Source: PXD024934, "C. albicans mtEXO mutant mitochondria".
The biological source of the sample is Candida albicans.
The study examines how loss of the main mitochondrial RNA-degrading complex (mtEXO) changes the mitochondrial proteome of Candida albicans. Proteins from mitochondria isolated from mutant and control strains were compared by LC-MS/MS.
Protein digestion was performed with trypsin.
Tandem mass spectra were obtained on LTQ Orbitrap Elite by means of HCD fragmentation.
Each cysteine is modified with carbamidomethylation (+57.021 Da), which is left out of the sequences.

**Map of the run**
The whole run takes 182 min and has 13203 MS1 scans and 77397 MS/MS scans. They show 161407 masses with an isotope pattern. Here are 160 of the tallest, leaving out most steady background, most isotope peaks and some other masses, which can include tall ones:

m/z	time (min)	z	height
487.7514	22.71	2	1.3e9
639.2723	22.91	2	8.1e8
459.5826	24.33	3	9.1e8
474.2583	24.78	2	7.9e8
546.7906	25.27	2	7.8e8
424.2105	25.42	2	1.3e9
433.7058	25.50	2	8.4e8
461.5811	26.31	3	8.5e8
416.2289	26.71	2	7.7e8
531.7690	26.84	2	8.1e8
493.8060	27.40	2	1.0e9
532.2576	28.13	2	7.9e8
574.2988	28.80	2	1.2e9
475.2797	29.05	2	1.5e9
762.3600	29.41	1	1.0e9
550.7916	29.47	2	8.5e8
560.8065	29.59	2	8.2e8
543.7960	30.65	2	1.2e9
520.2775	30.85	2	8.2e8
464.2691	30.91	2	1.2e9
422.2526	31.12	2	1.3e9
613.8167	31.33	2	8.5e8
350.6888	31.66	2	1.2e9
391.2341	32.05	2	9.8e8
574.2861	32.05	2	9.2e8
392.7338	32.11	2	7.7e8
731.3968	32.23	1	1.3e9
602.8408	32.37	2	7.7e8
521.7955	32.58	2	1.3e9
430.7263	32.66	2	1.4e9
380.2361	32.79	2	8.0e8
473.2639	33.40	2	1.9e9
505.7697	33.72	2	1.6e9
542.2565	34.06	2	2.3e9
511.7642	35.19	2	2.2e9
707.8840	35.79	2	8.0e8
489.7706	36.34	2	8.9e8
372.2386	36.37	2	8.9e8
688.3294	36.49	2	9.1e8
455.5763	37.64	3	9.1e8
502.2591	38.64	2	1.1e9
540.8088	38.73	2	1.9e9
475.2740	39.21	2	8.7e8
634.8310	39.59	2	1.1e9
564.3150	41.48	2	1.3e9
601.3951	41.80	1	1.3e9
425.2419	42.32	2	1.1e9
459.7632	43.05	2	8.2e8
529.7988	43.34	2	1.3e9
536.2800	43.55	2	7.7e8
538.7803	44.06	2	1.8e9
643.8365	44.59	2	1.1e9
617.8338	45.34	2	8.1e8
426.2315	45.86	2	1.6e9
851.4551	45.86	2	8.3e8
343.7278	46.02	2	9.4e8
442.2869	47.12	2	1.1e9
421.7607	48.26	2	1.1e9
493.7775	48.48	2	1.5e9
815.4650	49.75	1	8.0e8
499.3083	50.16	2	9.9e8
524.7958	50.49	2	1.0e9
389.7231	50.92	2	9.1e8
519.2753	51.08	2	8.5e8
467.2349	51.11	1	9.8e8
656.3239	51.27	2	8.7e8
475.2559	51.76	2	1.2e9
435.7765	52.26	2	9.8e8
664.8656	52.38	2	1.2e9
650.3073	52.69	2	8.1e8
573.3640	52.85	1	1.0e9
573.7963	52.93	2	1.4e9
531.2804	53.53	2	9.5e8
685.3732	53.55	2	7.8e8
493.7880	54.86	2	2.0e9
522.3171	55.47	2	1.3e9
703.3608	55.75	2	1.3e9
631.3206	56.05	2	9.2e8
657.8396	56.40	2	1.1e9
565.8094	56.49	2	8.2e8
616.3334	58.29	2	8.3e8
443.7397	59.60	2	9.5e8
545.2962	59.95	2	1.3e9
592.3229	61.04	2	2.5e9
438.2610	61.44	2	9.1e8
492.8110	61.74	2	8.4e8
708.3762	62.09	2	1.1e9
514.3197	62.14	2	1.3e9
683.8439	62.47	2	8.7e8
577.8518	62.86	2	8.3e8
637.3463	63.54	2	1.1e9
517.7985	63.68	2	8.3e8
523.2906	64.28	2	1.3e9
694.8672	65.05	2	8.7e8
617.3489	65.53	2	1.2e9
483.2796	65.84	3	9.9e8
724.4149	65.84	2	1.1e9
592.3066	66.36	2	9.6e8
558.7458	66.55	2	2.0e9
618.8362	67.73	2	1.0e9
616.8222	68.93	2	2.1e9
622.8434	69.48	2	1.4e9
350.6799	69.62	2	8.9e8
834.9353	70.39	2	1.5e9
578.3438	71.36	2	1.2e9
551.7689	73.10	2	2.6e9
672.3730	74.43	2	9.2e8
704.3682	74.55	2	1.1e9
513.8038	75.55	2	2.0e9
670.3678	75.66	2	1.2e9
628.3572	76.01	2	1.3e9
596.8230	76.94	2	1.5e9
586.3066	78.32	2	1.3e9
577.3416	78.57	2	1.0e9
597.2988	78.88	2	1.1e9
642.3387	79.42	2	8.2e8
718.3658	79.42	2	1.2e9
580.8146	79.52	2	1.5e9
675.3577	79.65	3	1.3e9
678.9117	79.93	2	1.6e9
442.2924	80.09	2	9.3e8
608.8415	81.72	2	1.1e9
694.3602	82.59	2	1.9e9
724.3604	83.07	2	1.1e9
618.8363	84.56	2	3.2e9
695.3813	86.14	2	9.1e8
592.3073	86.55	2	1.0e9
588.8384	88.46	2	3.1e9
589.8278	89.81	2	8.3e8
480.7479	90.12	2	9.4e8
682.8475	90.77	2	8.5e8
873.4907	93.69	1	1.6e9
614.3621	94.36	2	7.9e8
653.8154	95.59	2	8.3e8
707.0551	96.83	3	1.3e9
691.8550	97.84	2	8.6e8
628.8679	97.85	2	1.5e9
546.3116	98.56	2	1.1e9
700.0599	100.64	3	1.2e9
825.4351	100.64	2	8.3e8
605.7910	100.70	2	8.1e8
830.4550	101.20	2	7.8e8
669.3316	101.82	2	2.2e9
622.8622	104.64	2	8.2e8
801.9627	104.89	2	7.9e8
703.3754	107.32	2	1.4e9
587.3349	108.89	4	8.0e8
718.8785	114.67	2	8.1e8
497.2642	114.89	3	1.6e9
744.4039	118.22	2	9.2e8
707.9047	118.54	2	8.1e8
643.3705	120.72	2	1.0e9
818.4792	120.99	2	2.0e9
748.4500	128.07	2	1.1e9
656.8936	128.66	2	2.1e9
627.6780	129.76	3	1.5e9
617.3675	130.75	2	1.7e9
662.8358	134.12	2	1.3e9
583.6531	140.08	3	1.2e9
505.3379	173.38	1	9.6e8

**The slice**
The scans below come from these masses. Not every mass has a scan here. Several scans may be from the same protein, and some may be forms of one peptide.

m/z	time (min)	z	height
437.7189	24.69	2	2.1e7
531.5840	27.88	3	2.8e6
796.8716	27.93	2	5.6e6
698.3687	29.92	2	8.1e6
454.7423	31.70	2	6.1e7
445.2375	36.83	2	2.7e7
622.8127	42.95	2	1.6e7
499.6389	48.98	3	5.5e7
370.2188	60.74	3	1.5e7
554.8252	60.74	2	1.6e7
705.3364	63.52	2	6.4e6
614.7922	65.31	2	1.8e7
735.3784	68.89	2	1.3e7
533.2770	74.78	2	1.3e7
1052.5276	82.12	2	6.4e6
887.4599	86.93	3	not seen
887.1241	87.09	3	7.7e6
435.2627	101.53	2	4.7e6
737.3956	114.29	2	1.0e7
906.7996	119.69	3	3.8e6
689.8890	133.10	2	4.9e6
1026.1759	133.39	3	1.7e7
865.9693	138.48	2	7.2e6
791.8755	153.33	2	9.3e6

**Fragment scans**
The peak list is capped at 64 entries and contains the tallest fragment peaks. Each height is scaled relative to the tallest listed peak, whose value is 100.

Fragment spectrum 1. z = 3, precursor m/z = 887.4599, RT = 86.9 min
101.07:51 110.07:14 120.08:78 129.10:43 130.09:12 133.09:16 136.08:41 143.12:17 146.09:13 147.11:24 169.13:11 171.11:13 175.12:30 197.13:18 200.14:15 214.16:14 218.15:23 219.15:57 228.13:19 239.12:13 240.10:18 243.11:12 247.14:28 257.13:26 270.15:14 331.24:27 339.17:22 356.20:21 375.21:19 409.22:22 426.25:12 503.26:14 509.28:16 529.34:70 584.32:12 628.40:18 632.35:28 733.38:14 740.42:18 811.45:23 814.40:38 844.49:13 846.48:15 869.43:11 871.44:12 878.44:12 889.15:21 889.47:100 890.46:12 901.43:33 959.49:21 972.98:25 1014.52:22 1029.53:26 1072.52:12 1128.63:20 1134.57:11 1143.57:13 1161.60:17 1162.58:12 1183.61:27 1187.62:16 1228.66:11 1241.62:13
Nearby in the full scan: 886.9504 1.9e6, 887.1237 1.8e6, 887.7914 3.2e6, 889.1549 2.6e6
Peak annotations:
147.11 y1 +K
218.15 y2 +A
331.24 y3 +I
628.40 y6 +SPI
844.49 y8 +TD
1187.62 y11 +DID
972.98 y18^2
247.14 b2 +FV
375.21 b3 +Q
503.26 b4 +Q
129.10 y1-H2O
130.09 y1-NH3
200.14 y2-H2O
871.44 y16-NH3^2
1134.57 y21-NH3^2
584.32 b5-H2O
219.15 a2
356.20 VQQ internal
101.07 imm. Q
120.08 imm. F
Candidates:
* FVQQVIGEQEEGKDIDTDSPIIAK with an M+1 precursor | almost certain, 98%
Source protein: Mitochondrial 15S rRNA processing factor CCM1 (PPR7, A0A1D8PIL7)

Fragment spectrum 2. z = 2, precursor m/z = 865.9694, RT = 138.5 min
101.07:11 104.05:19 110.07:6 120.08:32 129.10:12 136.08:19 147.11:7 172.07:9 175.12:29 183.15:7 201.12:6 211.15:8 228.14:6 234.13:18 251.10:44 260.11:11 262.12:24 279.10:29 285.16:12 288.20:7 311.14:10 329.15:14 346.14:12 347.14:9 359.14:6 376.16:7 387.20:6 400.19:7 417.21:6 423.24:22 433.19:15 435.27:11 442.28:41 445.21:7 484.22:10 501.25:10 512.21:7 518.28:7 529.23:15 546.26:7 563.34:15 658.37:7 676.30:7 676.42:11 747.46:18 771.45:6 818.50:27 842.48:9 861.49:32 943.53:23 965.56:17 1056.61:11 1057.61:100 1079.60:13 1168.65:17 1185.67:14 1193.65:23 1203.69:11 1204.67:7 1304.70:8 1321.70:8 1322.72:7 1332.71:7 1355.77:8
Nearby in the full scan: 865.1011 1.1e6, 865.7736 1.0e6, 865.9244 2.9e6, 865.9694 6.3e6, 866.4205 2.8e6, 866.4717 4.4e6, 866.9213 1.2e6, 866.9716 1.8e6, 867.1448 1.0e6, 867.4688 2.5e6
Peak annotations:
175.12 y1 +R
423.24 y3 +FT
861.49 y7
1057.61 y9 +PV
1185.67 y10 +Q
1355.77 y12 +GL
262.12 b2 +NF
376.16 b3 +N
433.19 b4 +G
943.53 y8-NH3
1168.65 y10-NH3
359.14 b3-NH3
234.13 a2
172.07 NG internal
183.15 PL-CO internal
211.15 PL internal
285.16 NGL internal
101.07 imm. Q
120.08 imm. F
Candidates:
* NFNGLQPVPLIDFTR | almost certain, 99%
Source protein: Mitochondrial 15S rRNA processing factor CCM1 (PPR7, A0A1D8PIL7)
Apparently also in the isolation window: DYMQNNFAAIQFLR (2+), giving b2 279.10, y2 288.20, y3 435.27, y4 563.34, y5 676.42, y6 747.46, y7 818.50, y8 965.56, y9 1079.60, y10 1193.65, y11 1321.70

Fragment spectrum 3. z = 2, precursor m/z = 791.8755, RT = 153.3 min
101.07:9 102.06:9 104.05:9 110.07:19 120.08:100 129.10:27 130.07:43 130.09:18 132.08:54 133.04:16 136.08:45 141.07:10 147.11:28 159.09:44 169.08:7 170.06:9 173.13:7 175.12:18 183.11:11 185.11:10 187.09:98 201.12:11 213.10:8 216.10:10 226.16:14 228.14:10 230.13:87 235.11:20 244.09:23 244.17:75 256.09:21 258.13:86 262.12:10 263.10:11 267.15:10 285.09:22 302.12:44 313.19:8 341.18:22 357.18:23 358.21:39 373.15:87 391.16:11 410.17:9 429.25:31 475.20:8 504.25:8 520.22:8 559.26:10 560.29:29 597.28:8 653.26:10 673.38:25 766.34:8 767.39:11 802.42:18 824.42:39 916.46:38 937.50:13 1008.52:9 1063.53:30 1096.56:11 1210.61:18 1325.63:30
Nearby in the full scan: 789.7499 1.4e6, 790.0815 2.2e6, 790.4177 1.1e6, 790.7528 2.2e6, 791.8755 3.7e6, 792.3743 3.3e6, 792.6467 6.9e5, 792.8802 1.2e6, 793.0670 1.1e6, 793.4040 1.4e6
Peak annotations:
147.11 y1 +K
244.17 y2 +P
358.21 y3 +N
429.25 y4 +A
560.29 y5 +M
673.38 y6 +L
802.42 y7 +E
916.46 y8 +N
1063.53 y9 +F
1210.61 y10 +F
1325.63 y11 +D
258.13 b2 +AW
373.15 b3 +D
520.22 b4 +F
129.10 y1-H2O
130.09 y1-NH3
226.16 y2-H2O
341.18 y3-NH3
597.28 y10-NH3^2
230.13 a2
216.10 NE-CO internal
235.11 DF-CO internal
244.09 NE internal
262.12 FN internal
263.10 DF internal
302.12 WD internal
357.18 NEL internal
391.16 FNE internal
410.17 DFF internal
504.25 FNEL internal
102.06 imm. E
104.05 imm. M
120.08 imm. F
159.09 imm. W
Candidates:
* AWDFFNELMANPK | almost certain, 99%
Source protein: Mitochondrial 15S rRNA processing factor CCM1 (PPR7, A0A1D8PIL7)

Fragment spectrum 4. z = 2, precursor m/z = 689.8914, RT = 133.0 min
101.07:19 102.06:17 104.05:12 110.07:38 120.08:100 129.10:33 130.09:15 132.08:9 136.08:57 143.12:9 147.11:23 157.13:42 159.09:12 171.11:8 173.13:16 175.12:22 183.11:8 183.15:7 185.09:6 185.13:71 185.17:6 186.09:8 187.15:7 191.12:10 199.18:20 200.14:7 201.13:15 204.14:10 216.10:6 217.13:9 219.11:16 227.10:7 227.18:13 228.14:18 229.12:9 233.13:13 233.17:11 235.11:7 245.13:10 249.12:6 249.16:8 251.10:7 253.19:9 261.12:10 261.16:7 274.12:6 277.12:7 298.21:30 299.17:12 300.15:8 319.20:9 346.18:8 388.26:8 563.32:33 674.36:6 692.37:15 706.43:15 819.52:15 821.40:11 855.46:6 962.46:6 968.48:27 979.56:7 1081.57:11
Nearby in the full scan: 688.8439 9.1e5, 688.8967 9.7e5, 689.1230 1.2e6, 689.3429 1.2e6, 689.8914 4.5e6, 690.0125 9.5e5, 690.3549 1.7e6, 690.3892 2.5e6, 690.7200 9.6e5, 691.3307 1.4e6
Peak annotations:
147.11 y1 +K
319.20 y3 +TA
563.32 y5 +PF
692.37 y6 +E
968.48 y8 +FE
1081.57 y9 +L
185.13 b2 +IA
298.21 b3 +L
129.10 y1-H2O
130.09 y1-NH3
200.14 y2-H2O
201.13 y2-NH3
674.36 y6-H2O
157.13 a2
199.18 LL-CO internal
217.13 PF-CO internal
227.10 EP internal
227.18 LL internal
233.17 LF-CO internal
245.13 PF internal
249.12 FT internal
261.16 LF internal
277.12 FE internal
346.18 PFT internal
102.06 imm. E
120.08 imm. F
Candidates:
* IALLFEEPFTAK | almost certain, 99%
Source protein: Phosphatidyl-N-methylethanolamine N-methyltransferase (OPI3, A0A1D8PKM5)

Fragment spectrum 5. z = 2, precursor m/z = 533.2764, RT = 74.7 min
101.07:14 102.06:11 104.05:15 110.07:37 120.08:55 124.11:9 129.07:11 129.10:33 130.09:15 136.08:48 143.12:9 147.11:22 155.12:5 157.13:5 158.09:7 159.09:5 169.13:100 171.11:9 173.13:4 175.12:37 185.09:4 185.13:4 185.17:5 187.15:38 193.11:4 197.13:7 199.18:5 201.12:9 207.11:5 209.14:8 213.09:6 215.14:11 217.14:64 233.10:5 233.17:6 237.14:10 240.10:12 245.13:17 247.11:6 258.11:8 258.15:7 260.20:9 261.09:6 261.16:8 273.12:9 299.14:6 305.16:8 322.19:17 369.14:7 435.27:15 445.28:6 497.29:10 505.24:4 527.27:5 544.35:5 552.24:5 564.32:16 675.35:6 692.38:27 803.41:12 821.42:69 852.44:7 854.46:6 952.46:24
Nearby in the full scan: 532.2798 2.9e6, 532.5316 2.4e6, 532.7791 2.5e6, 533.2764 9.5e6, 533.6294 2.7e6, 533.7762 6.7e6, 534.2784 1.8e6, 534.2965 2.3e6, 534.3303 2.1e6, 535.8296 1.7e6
Peak annotations:
175.12 y1 +R
322.19 y2 +F
435.27 y3 +I
564.32 y4 +E
692.38 y5 +Q
821.42 y6 +E
952.46 y7 +M
245.13 b2 +LM
158.09 y1-NH3
305.16 y2-NH3
675.35 y5-NH3
803.41 y6-H2O
217.14 a2
101.07 imm. Q
102.06 imm. E
104.05 imm. M
120.08 imm. F
Candidates:
* LMEQEIFR | almost certain, 99%
Source protein: Mitochondrial 15S rRNA processing factor CCM1 (PPR7, A0A1D8PIL7)

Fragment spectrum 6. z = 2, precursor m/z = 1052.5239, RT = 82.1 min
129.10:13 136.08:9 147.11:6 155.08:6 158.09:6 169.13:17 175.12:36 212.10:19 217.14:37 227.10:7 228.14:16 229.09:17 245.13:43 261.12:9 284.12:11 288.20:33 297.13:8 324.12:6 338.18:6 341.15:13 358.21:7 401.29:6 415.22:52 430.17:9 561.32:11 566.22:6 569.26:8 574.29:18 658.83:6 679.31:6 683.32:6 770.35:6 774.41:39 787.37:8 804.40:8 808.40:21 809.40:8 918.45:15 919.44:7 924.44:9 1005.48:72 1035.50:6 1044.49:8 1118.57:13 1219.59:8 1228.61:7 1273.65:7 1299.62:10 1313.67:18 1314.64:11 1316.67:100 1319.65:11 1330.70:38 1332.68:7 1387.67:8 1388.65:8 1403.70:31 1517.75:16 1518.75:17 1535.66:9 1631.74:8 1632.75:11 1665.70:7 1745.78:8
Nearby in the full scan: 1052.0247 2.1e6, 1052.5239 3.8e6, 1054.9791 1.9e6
Peak annotations:
175.12 y1 +R
288.20 y2 +I
401.29 y3 +I
561.32 y4 +C
918.45 y7 +NNE
1005.48 y8 +S
1118.57 y9 +I
1316.67 y11 +PT
658.83 y11^2
1403.70 y12 +S
1517.75 y13 +N
245.13 b2 +IM
358.21 b3 +I
787.37 b7
158.09 y1-NH3
683.32 b6-NH3
770.35 b7-NH3
217.14 a2
228.14 IN internal
229.09 NN internal
430.17 NNNS internal
1518.75 y13 13C
Candidates:
* IMINNNSPTISNNECIIR with an M+1 precursor | highly likely, 90%
* IMINN[Deamidated]NSPTISNNECIIR | less likely, 5%
Deamidation and a 13C precursor both add about 1 Da.
Source protein: Mitochondrial 15S rRNA processing factor CCM1 (PPR7, A0A1D8PIL7)

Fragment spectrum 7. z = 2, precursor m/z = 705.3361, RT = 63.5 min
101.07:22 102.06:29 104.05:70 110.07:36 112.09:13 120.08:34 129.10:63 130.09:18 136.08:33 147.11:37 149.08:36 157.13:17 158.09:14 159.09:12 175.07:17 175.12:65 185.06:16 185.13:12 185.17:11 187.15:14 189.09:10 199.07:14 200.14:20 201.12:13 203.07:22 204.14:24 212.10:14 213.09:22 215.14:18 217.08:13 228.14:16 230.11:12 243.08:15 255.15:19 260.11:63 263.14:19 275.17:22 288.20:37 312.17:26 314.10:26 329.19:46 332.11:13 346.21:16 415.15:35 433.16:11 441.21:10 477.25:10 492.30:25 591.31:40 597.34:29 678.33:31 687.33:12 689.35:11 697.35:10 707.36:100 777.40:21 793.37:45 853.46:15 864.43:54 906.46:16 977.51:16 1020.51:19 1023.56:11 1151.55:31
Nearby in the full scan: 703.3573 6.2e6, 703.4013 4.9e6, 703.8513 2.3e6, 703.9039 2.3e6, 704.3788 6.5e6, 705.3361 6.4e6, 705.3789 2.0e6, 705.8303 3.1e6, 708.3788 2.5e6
Peak annotations:
147.11 y1 +K
204.14 y2 +G
275.17 y3 +A
346.21 y4 +A
477.25 y5 +M
678.33 y7 +SN
777.40 y8 +V
864.43 y9 +S
977.51 y10 +L
203.07 b2 +DS
332.11 b3 +E
433.16 b4 +T
129.10 y1-H2O
130.09 y1-NH3
185.06 b2-H2O
314.10 b3-H2O
415.15 b4-H2O
175.07 a2
102.06 imm. E
104.05 imm. M
Candidates:
* DSETLSVSNMAAGK | almost certain, 99%
Source protein: Mitochondrial 15S rRNA processing factor CCM1 (PPR7, A0A1D8PIL7)

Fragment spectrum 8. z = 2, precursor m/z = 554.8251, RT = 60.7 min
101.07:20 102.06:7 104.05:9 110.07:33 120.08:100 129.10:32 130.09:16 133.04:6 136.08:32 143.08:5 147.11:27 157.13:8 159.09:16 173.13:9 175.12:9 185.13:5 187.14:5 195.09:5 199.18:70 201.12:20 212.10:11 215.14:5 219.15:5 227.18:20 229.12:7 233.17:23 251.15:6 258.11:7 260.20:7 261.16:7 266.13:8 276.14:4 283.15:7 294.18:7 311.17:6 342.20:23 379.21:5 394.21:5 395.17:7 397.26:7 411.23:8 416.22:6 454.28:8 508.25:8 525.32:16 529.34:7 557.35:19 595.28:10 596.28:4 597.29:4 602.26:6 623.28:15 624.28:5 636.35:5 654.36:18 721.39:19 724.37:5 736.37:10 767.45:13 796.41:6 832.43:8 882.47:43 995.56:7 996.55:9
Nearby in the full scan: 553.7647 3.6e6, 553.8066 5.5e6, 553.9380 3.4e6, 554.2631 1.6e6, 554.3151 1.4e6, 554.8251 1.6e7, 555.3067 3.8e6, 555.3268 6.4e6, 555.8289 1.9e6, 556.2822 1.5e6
Peak annotations:
147.11 y1 +K
260.20 y2 +I
397.26 y3 +H
454.28 y4 +G
525.32 y5 +A
654.36 y6 +E
767.45 y7 +I
882.47 y8 +D
995.56 y9 +L
227.18 b2 +LL
342.20 b3 +D
129.10 y1-H2O
130.09 y1-NH3
636.35 y6-H2O
416.22 b8-H2O^2
199.18 a2
258.11 EAG internal
266.13 AGH internal
379.21 AGHI internal
395.17 EAGH internal
102.06 imm. E
110.07 imm. H
Candidates:
* LLDIEAGHIK | almost certain, 99%
Source protein: Mitochondrial 15S rRNA processing factor CCM1 (PPR7, A0A1D8PIL7)

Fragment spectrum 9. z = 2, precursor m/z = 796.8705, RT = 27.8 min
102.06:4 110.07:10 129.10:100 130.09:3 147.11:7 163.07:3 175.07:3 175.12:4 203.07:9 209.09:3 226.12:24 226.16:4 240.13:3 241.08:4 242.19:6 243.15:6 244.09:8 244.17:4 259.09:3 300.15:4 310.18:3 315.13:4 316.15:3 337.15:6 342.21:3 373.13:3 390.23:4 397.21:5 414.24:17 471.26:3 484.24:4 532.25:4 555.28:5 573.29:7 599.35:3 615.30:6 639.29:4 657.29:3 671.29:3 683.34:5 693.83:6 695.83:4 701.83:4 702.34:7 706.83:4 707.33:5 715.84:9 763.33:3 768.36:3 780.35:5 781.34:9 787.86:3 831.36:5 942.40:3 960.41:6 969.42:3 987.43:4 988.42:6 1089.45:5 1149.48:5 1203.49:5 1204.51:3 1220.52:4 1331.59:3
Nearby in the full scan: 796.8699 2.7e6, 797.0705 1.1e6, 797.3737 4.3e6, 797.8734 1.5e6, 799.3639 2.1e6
Peak annotations:
163.07 y2 +SG
390.23 y4 +KV
1149.48 y10
639.29 y11^2 +K
695.83 y12^2 +I
203.07 b2 +SD
316.15 b3 +I
573.29 b5 +KE
702.34 b6 +E
831.36 b7 +E
960.41 b8 +E
1089.45 b9 +E
1203.49 b10 +N
1331.59 b11 +K
715.84 b12^2 +V
615.30 y6-H2O
555.28 b5-H2O
942.40 b8-H2O
657.29 b11-H2O^2
706.83 b12-H2O^2
707.33 b12-NH3^2
175.07 a2
787.86 precursor-H2O^2
342.21 NKV internal
373.13 EEN internal
102.06 imm. E
Candidates:
* SDIKEEEEENKVSG | almost certain, 99%
Source protein: Mitochondrial 15S rRNA processing factor CCM1 (PPR7, A0A1D8PIL7)

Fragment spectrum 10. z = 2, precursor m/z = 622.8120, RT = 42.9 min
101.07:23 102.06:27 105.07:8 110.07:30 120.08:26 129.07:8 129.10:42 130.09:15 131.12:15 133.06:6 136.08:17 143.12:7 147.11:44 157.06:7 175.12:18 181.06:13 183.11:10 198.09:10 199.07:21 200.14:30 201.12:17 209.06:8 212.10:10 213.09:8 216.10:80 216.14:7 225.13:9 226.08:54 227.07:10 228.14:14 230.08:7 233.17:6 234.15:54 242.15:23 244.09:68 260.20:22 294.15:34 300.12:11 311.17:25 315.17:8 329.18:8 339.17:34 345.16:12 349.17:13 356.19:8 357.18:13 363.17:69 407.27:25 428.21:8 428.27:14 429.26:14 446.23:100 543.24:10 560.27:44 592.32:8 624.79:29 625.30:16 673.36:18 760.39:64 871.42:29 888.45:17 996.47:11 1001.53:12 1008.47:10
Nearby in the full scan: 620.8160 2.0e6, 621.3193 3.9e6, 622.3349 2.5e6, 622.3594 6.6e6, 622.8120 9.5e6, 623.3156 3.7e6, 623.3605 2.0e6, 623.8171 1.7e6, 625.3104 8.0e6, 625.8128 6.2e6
Peak annotations:
147.11 y1 +K
234.15 y2 +S
349.17 y3 +D
446.23 y4 +P
560.27 y5 +N
673.36 y6 +I
760.39 y7 +S
888.45 y8 +Q
1001.53 y9 +L
244.09 b2 +EN
357.18 b3 +L
129.10 y1-H2O
130.09 y1-NH3
216.14 y2-H2O
428.21 y4-H2O
543.24 y5-NH3
871.42 y8-NH3
226.08 b2-H2O
227.07 b2-NH3
339.17 b3-H2O
102.06 a1
216.10 a2
329.18 a3
183.11 SI-H2O internal
200.14 NL-CO internal
201.12 SI internal
212.10 NP internal
213.09 PD internal
228.14 NL internal
242.15 LQ internal
300.12 PDS internal
315.17 SIN internal
356.19 NLQ internal
101.07 imm. Q
Candidates:
* ENLQSINPDSK | almost certain, 99%
Source protein: Mitochondrial 15S rRNA processing factor CCM1 (PPR7, A0A1D8PIL7)

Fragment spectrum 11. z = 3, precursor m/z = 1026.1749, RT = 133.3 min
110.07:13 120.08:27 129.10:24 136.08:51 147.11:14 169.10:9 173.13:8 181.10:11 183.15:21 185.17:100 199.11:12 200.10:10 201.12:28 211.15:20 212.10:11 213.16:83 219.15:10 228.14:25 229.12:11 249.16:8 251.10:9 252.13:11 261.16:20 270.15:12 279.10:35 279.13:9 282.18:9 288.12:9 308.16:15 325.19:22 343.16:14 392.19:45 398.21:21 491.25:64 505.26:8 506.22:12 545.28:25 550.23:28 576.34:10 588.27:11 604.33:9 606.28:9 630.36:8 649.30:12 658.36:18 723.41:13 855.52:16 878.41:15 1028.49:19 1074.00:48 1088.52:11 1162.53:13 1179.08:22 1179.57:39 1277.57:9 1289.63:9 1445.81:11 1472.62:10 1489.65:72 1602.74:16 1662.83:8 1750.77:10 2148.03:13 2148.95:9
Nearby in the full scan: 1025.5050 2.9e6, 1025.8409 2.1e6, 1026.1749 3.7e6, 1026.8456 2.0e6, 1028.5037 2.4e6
Peak annotations: no assignments
Candidates: none found

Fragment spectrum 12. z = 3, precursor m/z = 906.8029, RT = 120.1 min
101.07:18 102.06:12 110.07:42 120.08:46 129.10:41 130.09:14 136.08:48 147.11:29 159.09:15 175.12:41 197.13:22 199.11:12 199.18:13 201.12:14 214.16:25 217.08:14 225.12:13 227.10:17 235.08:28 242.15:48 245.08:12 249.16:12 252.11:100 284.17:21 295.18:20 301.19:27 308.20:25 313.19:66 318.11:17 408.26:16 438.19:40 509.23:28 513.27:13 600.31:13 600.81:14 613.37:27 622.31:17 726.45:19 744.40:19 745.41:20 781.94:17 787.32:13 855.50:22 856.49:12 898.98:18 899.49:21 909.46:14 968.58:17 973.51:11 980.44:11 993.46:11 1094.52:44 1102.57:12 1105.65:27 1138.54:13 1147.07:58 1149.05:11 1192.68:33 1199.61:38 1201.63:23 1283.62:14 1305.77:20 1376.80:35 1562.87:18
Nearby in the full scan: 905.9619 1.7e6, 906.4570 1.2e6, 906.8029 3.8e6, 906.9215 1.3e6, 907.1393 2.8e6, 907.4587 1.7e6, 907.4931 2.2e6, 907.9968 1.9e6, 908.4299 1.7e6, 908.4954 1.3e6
Peak annotations:
147.11 y1 +K
284.17 y2 +H
745.41 y6
973.51 y8 +LD
1199.61 y10 +PE
600.31 y10^2
1147.07 y21^2
242.15 b2 +QL
313.19 b3 +A
129.10 y1-H2O
130.09 y1-NH3
1138.54 y21-NH3^2
225.12 b2-NH3
295.18 b3-H2O
408.26 b4-H2O
101.07 a1
214.16 a2
308.20 LPP internal
102.06 imm. E
110.07 imm. H
120.08 imm. F
600.81 y10^2 13C
Candidates:
* QLALPPLPTTSNNGDPELDSFNIHK | highly likely, 90%
Source protein: Mitochondrial 15S rRNA processing factor CCM1 (PPR7, A0A1D8PIL7)

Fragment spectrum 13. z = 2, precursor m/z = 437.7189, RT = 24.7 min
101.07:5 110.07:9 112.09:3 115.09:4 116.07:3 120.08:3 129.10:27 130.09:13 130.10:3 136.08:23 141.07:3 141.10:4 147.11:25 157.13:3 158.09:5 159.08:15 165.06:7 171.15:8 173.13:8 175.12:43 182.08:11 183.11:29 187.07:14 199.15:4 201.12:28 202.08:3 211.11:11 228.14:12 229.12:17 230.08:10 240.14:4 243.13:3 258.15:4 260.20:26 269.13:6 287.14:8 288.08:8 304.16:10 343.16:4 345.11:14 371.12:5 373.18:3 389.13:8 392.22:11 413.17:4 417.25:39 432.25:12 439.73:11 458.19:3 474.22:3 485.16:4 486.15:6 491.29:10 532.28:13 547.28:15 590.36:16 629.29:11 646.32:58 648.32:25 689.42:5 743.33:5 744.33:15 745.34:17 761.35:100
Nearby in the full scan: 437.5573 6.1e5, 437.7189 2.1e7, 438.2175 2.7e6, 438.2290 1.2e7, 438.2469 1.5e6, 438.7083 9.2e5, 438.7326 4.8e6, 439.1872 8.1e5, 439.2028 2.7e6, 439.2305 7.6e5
Peak annotations:
175.12 y1 +R
304.16 y2 +E
417.25 y3 +I
532.28 y4 +D
646.32 y5 +N
761.35 y6 +D
229.12 b2 +ID
343.16 b3 +N
458.19 b4 +D
158.09 y1-NH3
287.14 y2-NH3
629.29 y5-NH3
743.33 y6-H2O
744.33 y6-NH3
211.11 b2-H2O
201.12 a2
202.08 DN-CO internal
230.08 DN internal
243.13 IE internal
345.11 DND internal
112.09 imm. R-NH3
Candidates:
* IDNDIER | almost certain, 99%
Source protein: Mitochondrial 15S rRNA processing factor CCM1 (PPR7, A0A1D8PIL7)

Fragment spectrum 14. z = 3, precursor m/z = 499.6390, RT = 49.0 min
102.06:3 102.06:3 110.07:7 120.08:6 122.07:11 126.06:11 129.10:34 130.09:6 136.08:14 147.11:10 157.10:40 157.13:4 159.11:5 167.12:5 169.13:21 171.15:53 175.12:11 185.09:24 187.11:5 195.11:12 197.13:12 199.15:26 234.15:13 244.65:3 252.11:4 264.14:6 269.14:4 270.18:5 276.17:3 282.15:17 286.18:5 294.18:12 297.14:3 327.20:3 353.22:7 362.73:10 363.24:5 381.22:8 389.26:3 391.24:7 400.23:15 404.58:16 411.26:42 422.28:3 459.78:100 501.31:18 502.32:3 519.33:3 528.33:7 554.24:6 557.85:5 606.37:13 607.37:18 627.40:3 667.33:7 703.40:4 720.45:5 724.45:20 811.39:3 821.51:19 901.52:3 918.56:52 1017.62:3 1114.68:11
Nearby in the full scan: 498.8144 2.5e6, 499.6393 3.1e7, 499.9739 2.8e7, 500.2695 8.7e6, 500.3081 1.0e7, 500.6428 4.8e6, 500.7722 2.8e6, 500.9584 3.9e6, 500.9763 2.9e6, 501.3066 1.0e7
Peak annotations: no assignments
Candidates: no reliable match

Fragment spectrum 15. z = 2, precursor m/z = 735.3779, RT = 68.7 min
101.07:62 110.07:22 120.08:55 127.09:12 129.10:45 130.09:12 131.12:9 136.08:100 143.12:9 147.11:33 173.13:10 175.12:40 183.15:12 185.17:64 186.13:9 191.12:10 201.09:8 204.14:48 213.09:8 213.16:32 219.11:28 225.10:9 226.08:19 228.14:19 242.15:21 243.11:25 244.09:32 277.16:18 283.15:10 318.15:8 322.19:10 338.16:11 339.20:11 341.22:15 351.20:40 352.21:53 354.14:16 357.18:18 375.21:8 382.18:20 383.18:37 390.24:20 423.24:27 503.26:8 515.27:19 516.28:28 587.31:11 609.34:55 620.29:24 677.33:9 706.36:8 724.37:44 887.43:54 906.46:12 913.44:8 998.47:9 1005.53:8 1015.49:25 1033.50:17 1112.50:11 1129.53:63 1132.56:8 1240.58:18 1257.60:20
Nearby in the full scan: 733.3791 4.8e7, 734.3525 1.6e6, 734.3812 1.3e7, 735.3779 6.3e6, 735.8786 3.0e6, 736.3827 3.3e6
Peak annotations:
175.12 y1 +R
322.19 y2 +F
423.24 y3 +T
609.34 y5 +SV
724.37 y6 +D
887.43 y7 +Y
1015.49 y8 +Q
1129.53 y9 +N
1257.60 y10 +Q
213.16 b2 +VL
341.22 b3 +Q
998.47 y8-NH3
1112.50 y9-NH3
1240.58 y10-NH3
620.29 y10-H2O^2
677.33 y11-NH3^2
185.17 a2
242.15 LQ internal
243.11 QN internal
101.07 imm. Q
120.08 imm. F
136.08 imm. Y
Candidates:
* VLQNQYDSVTFR | almost certain, 99%
Source protein: Mitochondrial 15S rRNA processing factor CCM1 (PPR7, A0A1D8PIL7)

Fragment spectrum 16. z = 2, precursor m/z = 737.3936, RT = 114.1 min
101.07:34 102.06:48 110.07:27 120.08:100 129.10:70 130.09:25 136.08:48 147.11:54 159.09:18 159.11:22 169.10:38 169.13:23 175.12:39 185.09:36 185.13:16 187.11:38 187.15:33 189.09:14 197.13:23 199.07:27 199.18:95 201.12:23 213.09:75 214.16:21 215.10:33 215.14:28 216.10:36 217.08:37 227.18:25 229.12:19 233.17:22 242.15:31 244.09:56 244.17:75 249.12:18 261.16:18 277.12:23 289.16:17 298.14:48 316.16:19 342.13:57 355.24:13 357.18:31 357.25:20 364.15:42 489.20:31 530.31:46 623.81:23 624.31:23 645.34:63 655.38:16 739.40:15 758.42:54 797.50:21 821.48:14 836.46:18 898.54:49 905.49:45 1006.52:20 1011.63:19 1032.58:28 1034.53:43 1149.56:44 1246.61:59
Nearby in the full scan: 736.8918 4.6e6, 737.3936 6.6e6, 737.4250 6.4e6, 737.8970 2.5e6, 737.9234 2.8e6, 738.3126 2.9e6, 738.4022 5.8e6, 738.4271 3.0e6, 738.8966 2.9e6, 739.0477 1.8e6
Peak annotations:
175.12 y1 +R
289.16 y2 +N
530.31 y4 +QI
645.34 y5 +D
758.42 y6 +I
905.49 y7 +F
1034.53 y8 +E
1149.56 y9 +D
1246.61 y10 +P
623.81 y10^2
227.18 b2 +LI
199.18 a2
342.13 PDE internal
357.18 IDQ internal
489.20 PDEF internal
101.07 imm. Q
102.06 imm. E
120.08 imm. F
624.31 y10^2 13C
Candidates:
* LIPDEFIDQINR with an M+1 precursor | almost certain, 99%
Source protein: Mitochondrial 15S rRNA processing factor CCM1 (PPR7, A0A1D8PIL7)

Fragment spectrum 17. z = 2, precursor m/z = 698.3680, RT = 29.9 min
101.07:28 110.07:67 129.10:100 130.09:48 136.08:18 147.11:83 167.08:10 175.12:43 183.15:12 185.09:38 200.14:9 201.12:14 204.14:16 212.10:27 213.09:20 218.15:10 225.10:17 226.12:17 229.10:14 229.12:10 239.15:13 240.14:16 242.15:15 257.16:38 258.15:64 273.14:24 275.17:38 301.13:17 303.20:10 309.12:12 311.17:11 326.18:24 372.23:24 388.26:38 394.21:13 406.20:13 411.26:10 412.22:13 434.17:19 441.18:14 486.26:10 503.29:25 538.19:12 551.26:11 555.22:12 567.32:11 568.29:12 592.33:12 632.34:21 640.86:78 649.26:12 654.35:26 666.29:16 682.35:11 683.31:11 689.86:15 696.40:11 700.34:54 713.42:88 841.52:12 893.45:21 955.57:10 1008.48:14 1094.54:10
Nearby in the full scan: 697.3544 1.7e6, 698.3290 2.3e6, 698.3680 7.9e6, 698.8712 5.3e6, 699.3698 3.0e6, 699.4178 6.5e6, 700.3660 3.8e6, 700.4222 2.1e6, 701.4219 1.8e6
Peak annotations:
147.11 y1 +K
275.17 y2 +Q
388.26 y3 +I
503.29 y4 +D
713.42 y6 +PI
841.52 y7 +K
955.57 y8 +N
592.33 y10^2 +NN
640.86 y11^2 +P
213.09 b2 +DP
441.18 b4 +NN
555.22 b5 +N
683.31 b6 +K
893.45 b8 +PI
1008.48 b9 +D
129.10 y1-H2O
130.09 y1-NH3
257.16 y2-H2O
258.15 y2-NH3
696.40 y6-NH3
632.34 y11-NH3^2
309.12 b3-H2O
538.19 b5-NH3
666.29 b6-NH3
185.09 a2
689.86 precursor-NH3^2
201.12 ID-CO internal
212.10 PN internal
229.10 NN internal
229.12 ID internal
242.15 IQ internal
567.32 PIDIQ internal
568.29 PNNNK internal
101.07 imm. Q
Candidates:
* DPNNNKPIDIQK | almost certain, 99%
Source protein: Mitochondrial 15S rRNA processing factor CCM1 (PPR7, A0A1D8PIL7)

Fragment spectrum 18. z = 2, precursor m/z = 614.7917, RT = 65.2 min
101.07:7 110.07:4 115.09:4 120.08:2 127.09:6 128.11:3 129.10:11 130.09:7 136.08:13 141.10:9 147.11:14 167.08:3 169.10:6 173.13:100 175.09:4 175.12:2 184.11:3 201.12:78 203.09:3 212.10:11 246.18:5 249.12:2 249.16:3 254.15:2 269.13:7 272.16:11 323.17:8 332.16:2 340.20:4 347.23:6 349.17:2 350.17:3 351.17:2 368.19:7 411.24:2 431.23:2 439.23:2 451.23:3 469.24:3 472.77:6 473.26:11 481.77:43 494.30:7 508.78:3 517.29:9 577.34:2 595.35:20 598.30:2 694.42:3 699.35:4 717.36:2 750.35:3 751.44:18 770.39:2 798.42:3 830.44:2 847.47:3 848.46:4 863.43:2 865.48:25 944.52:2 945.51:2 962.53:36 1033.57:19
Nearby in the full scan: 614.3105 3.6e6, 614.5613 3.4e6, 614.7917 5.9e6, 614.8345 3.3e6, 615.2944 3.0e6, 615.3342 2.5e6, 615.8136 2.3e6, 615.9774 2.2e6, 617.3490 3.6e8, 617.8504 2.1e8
Peak annotations:
147.11 y1 +K
349.17 y3 +SD
750.35 y6 +CQI
863.43 y7 +L
203.09 b2 +AM
129.10 y1-H2O
130.09 y1-NH3
175.09 a2
101.07 imm. Q
136.08 imm. Y
Candidates:
* AMYLCQISDK | highly likely, 90%
Source protein: Mitochondrial 15S rRNA processing factor CCM1 (PPR7, A0A1D8PIL7)

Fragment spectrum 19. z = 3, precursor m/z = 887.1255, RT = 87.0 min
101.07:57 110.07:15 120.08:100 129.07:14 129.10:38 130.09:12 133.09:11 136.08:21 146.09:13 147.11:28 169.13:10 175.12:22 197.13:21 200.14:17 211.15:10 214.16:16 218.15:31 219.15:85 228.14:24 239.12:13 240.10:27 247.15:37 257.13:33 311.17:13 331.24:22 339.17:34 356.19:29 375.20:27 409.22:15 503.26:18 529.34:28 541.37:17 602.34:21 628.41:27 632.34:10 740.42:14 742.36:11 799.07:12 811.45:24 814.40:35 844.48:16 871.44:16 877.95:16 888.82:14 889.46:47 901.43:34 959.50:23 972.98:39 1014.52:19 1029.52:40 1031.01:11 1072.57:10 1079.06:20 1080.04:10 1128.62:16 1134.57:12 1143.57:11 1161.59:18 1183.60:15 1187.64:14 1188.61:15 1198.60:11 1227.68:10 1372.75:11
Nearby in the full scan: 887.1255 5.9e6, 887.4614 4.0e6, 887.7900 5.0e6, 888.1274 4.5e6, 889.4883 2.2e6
Peak annotations:
147.11 y1 +K
218.15 y2 +A
331.24 y3 +I
541.37 y5 +PI
628.41 y6 +S
844.48 y8 +TD
959.50 y9 +D
1187.64 y11 +DI
1372.75 y13 +GK
972.98 y18^2
1079.06 y20^2 +VI
247.15 b2 +FV
375.20 b3 +Q
503.26 b4 +Q
602.34 b5 +V
129.10 y1-H2O
130.09 y1-NH3
200.14 y2-H2O
871.44 y16-NH3^2
1134.57 y21-NH3^2
1198.60 y22-NH3^2
219.15 a2
211.15 PI internal
228.14 VQ internal
257.13 QQ internal
356.19 VQQ internal
101.07 imm. Q
120.08 imm. F
Candidates:
* FVQQVIGEQEEGKDIDTDSPIIAK | almost certain, 99%
Source protein: Mitochondrial 15S rRNA processing factor CCM1 (PPR7, A0A1D8PIL7)

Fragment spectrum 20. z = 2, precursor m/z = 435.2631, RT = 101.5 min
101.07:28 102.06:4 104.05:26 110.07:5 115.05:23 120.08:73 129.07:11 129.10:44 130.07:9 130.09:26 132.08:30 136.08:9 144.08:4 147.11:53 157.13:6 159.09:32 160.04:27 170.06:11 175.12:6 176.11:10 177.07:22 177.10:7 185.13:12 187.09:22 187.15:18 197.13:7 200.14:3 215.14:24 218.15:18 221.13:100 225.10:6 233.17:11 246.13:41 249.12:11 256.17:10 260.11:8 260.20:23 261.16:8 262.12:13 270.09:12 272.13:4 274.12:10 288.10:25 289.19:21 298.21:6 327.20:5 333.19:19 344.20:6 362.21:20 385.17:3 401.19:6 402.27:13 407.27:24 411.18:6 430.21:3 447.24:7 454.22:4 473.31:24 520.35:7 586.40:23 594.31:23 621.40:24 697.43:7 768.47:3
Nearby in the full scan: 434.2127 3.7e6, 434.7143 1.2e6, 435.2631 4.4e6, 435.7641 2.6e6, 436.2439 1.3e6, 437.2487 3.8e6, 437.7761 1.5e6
Peak annotations:
147.11 y1 +K
260.20 y2 +L
407.27 y3 +F
520.35 y4 +I
621.40 y5 +T
768.47 y6 +F
249.12 b2 +TF
129.10 y1-H2O
130.09 y1-NH3
221.13 a2
344.20 FTI-H2O internal
362.21 FTI internal
120.08 imm. F
Candidates:
* TFTIFLK | almost certain, 99%
Source protein: Mitochondrial 15S rRNA processing factor CCM1 (PPR7, A0A1D8PIL7)

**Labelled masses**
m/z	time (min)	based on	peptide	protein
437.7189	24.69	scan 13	IDNDIER	PPR7
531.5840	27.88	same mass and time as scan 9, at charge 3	SDIKEEEEENKVSG	PPR7
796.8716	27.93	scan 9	SDIKEEEEENKVSG	PPR7
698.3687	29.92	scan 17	DPNNNKPIDIQK	PPR7
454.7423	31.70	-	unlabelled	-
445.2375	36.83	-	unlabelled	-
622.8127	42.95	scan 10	ENLQSINPDSK	PPR7
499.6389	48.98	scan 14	unlabelled	-
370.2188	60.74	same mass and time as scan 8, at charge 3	LLDIEAGHIK	PPR7
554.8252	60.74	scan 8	LLDIEAGHIK	PPR7
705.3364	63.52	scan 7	DSETLSVSNMAAGK	PPR7
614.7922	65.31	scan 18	AMYLCQISDK	PPR7
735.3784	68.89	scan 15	VLQNQYDSVTFR	PPR7
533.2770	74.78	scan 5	LMEQEIFR	PPR7
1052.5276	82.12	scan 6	IMINNNSPTISNNECIIR with an M+1 precursor	PPR7
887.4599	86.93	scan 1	FVQQVIGEQEEGKDIDTDSPIIAK with an M+1 precursor	PPR7
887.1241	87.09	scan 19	FVQQVIGEQEEGKDIDTDSPIIAK	PPR7
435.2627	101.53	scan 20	TFTIFLK	PPR7
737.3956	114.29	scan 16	LIPDEFIDQINR with an M+1 precursor	PPR7
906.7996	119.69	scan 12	QLALPPLPTTSNNGDPELDSFNIHK	PPR7
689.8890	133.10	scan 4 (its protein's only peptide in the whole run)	IALLFEEPFTAK	OPI3 (rests on one peptide)
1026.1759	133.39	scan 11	unlabelled	-
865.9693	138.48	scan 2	NFNGLQPVPLIDFTR	PPR7
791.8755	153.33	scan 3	AWDFFNELMANPK	PPR7

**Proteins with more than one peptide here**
- Scans 1, 2, 3, 5, 6, 7, 8, 9, 10, 12, 13, 15, 16, 17, 18, 19 and 20: 16 peptides of Mitochondrial 15S rRNA processing factor CCM1 (PPR7, A0A1D8PIL7). These scans cover residues 81-104, 167-183, 309-339, 352-379, 390-414, 490-513, 574-588, 668-681, 821-832, 902-909 and 971-984 of its 984 residues.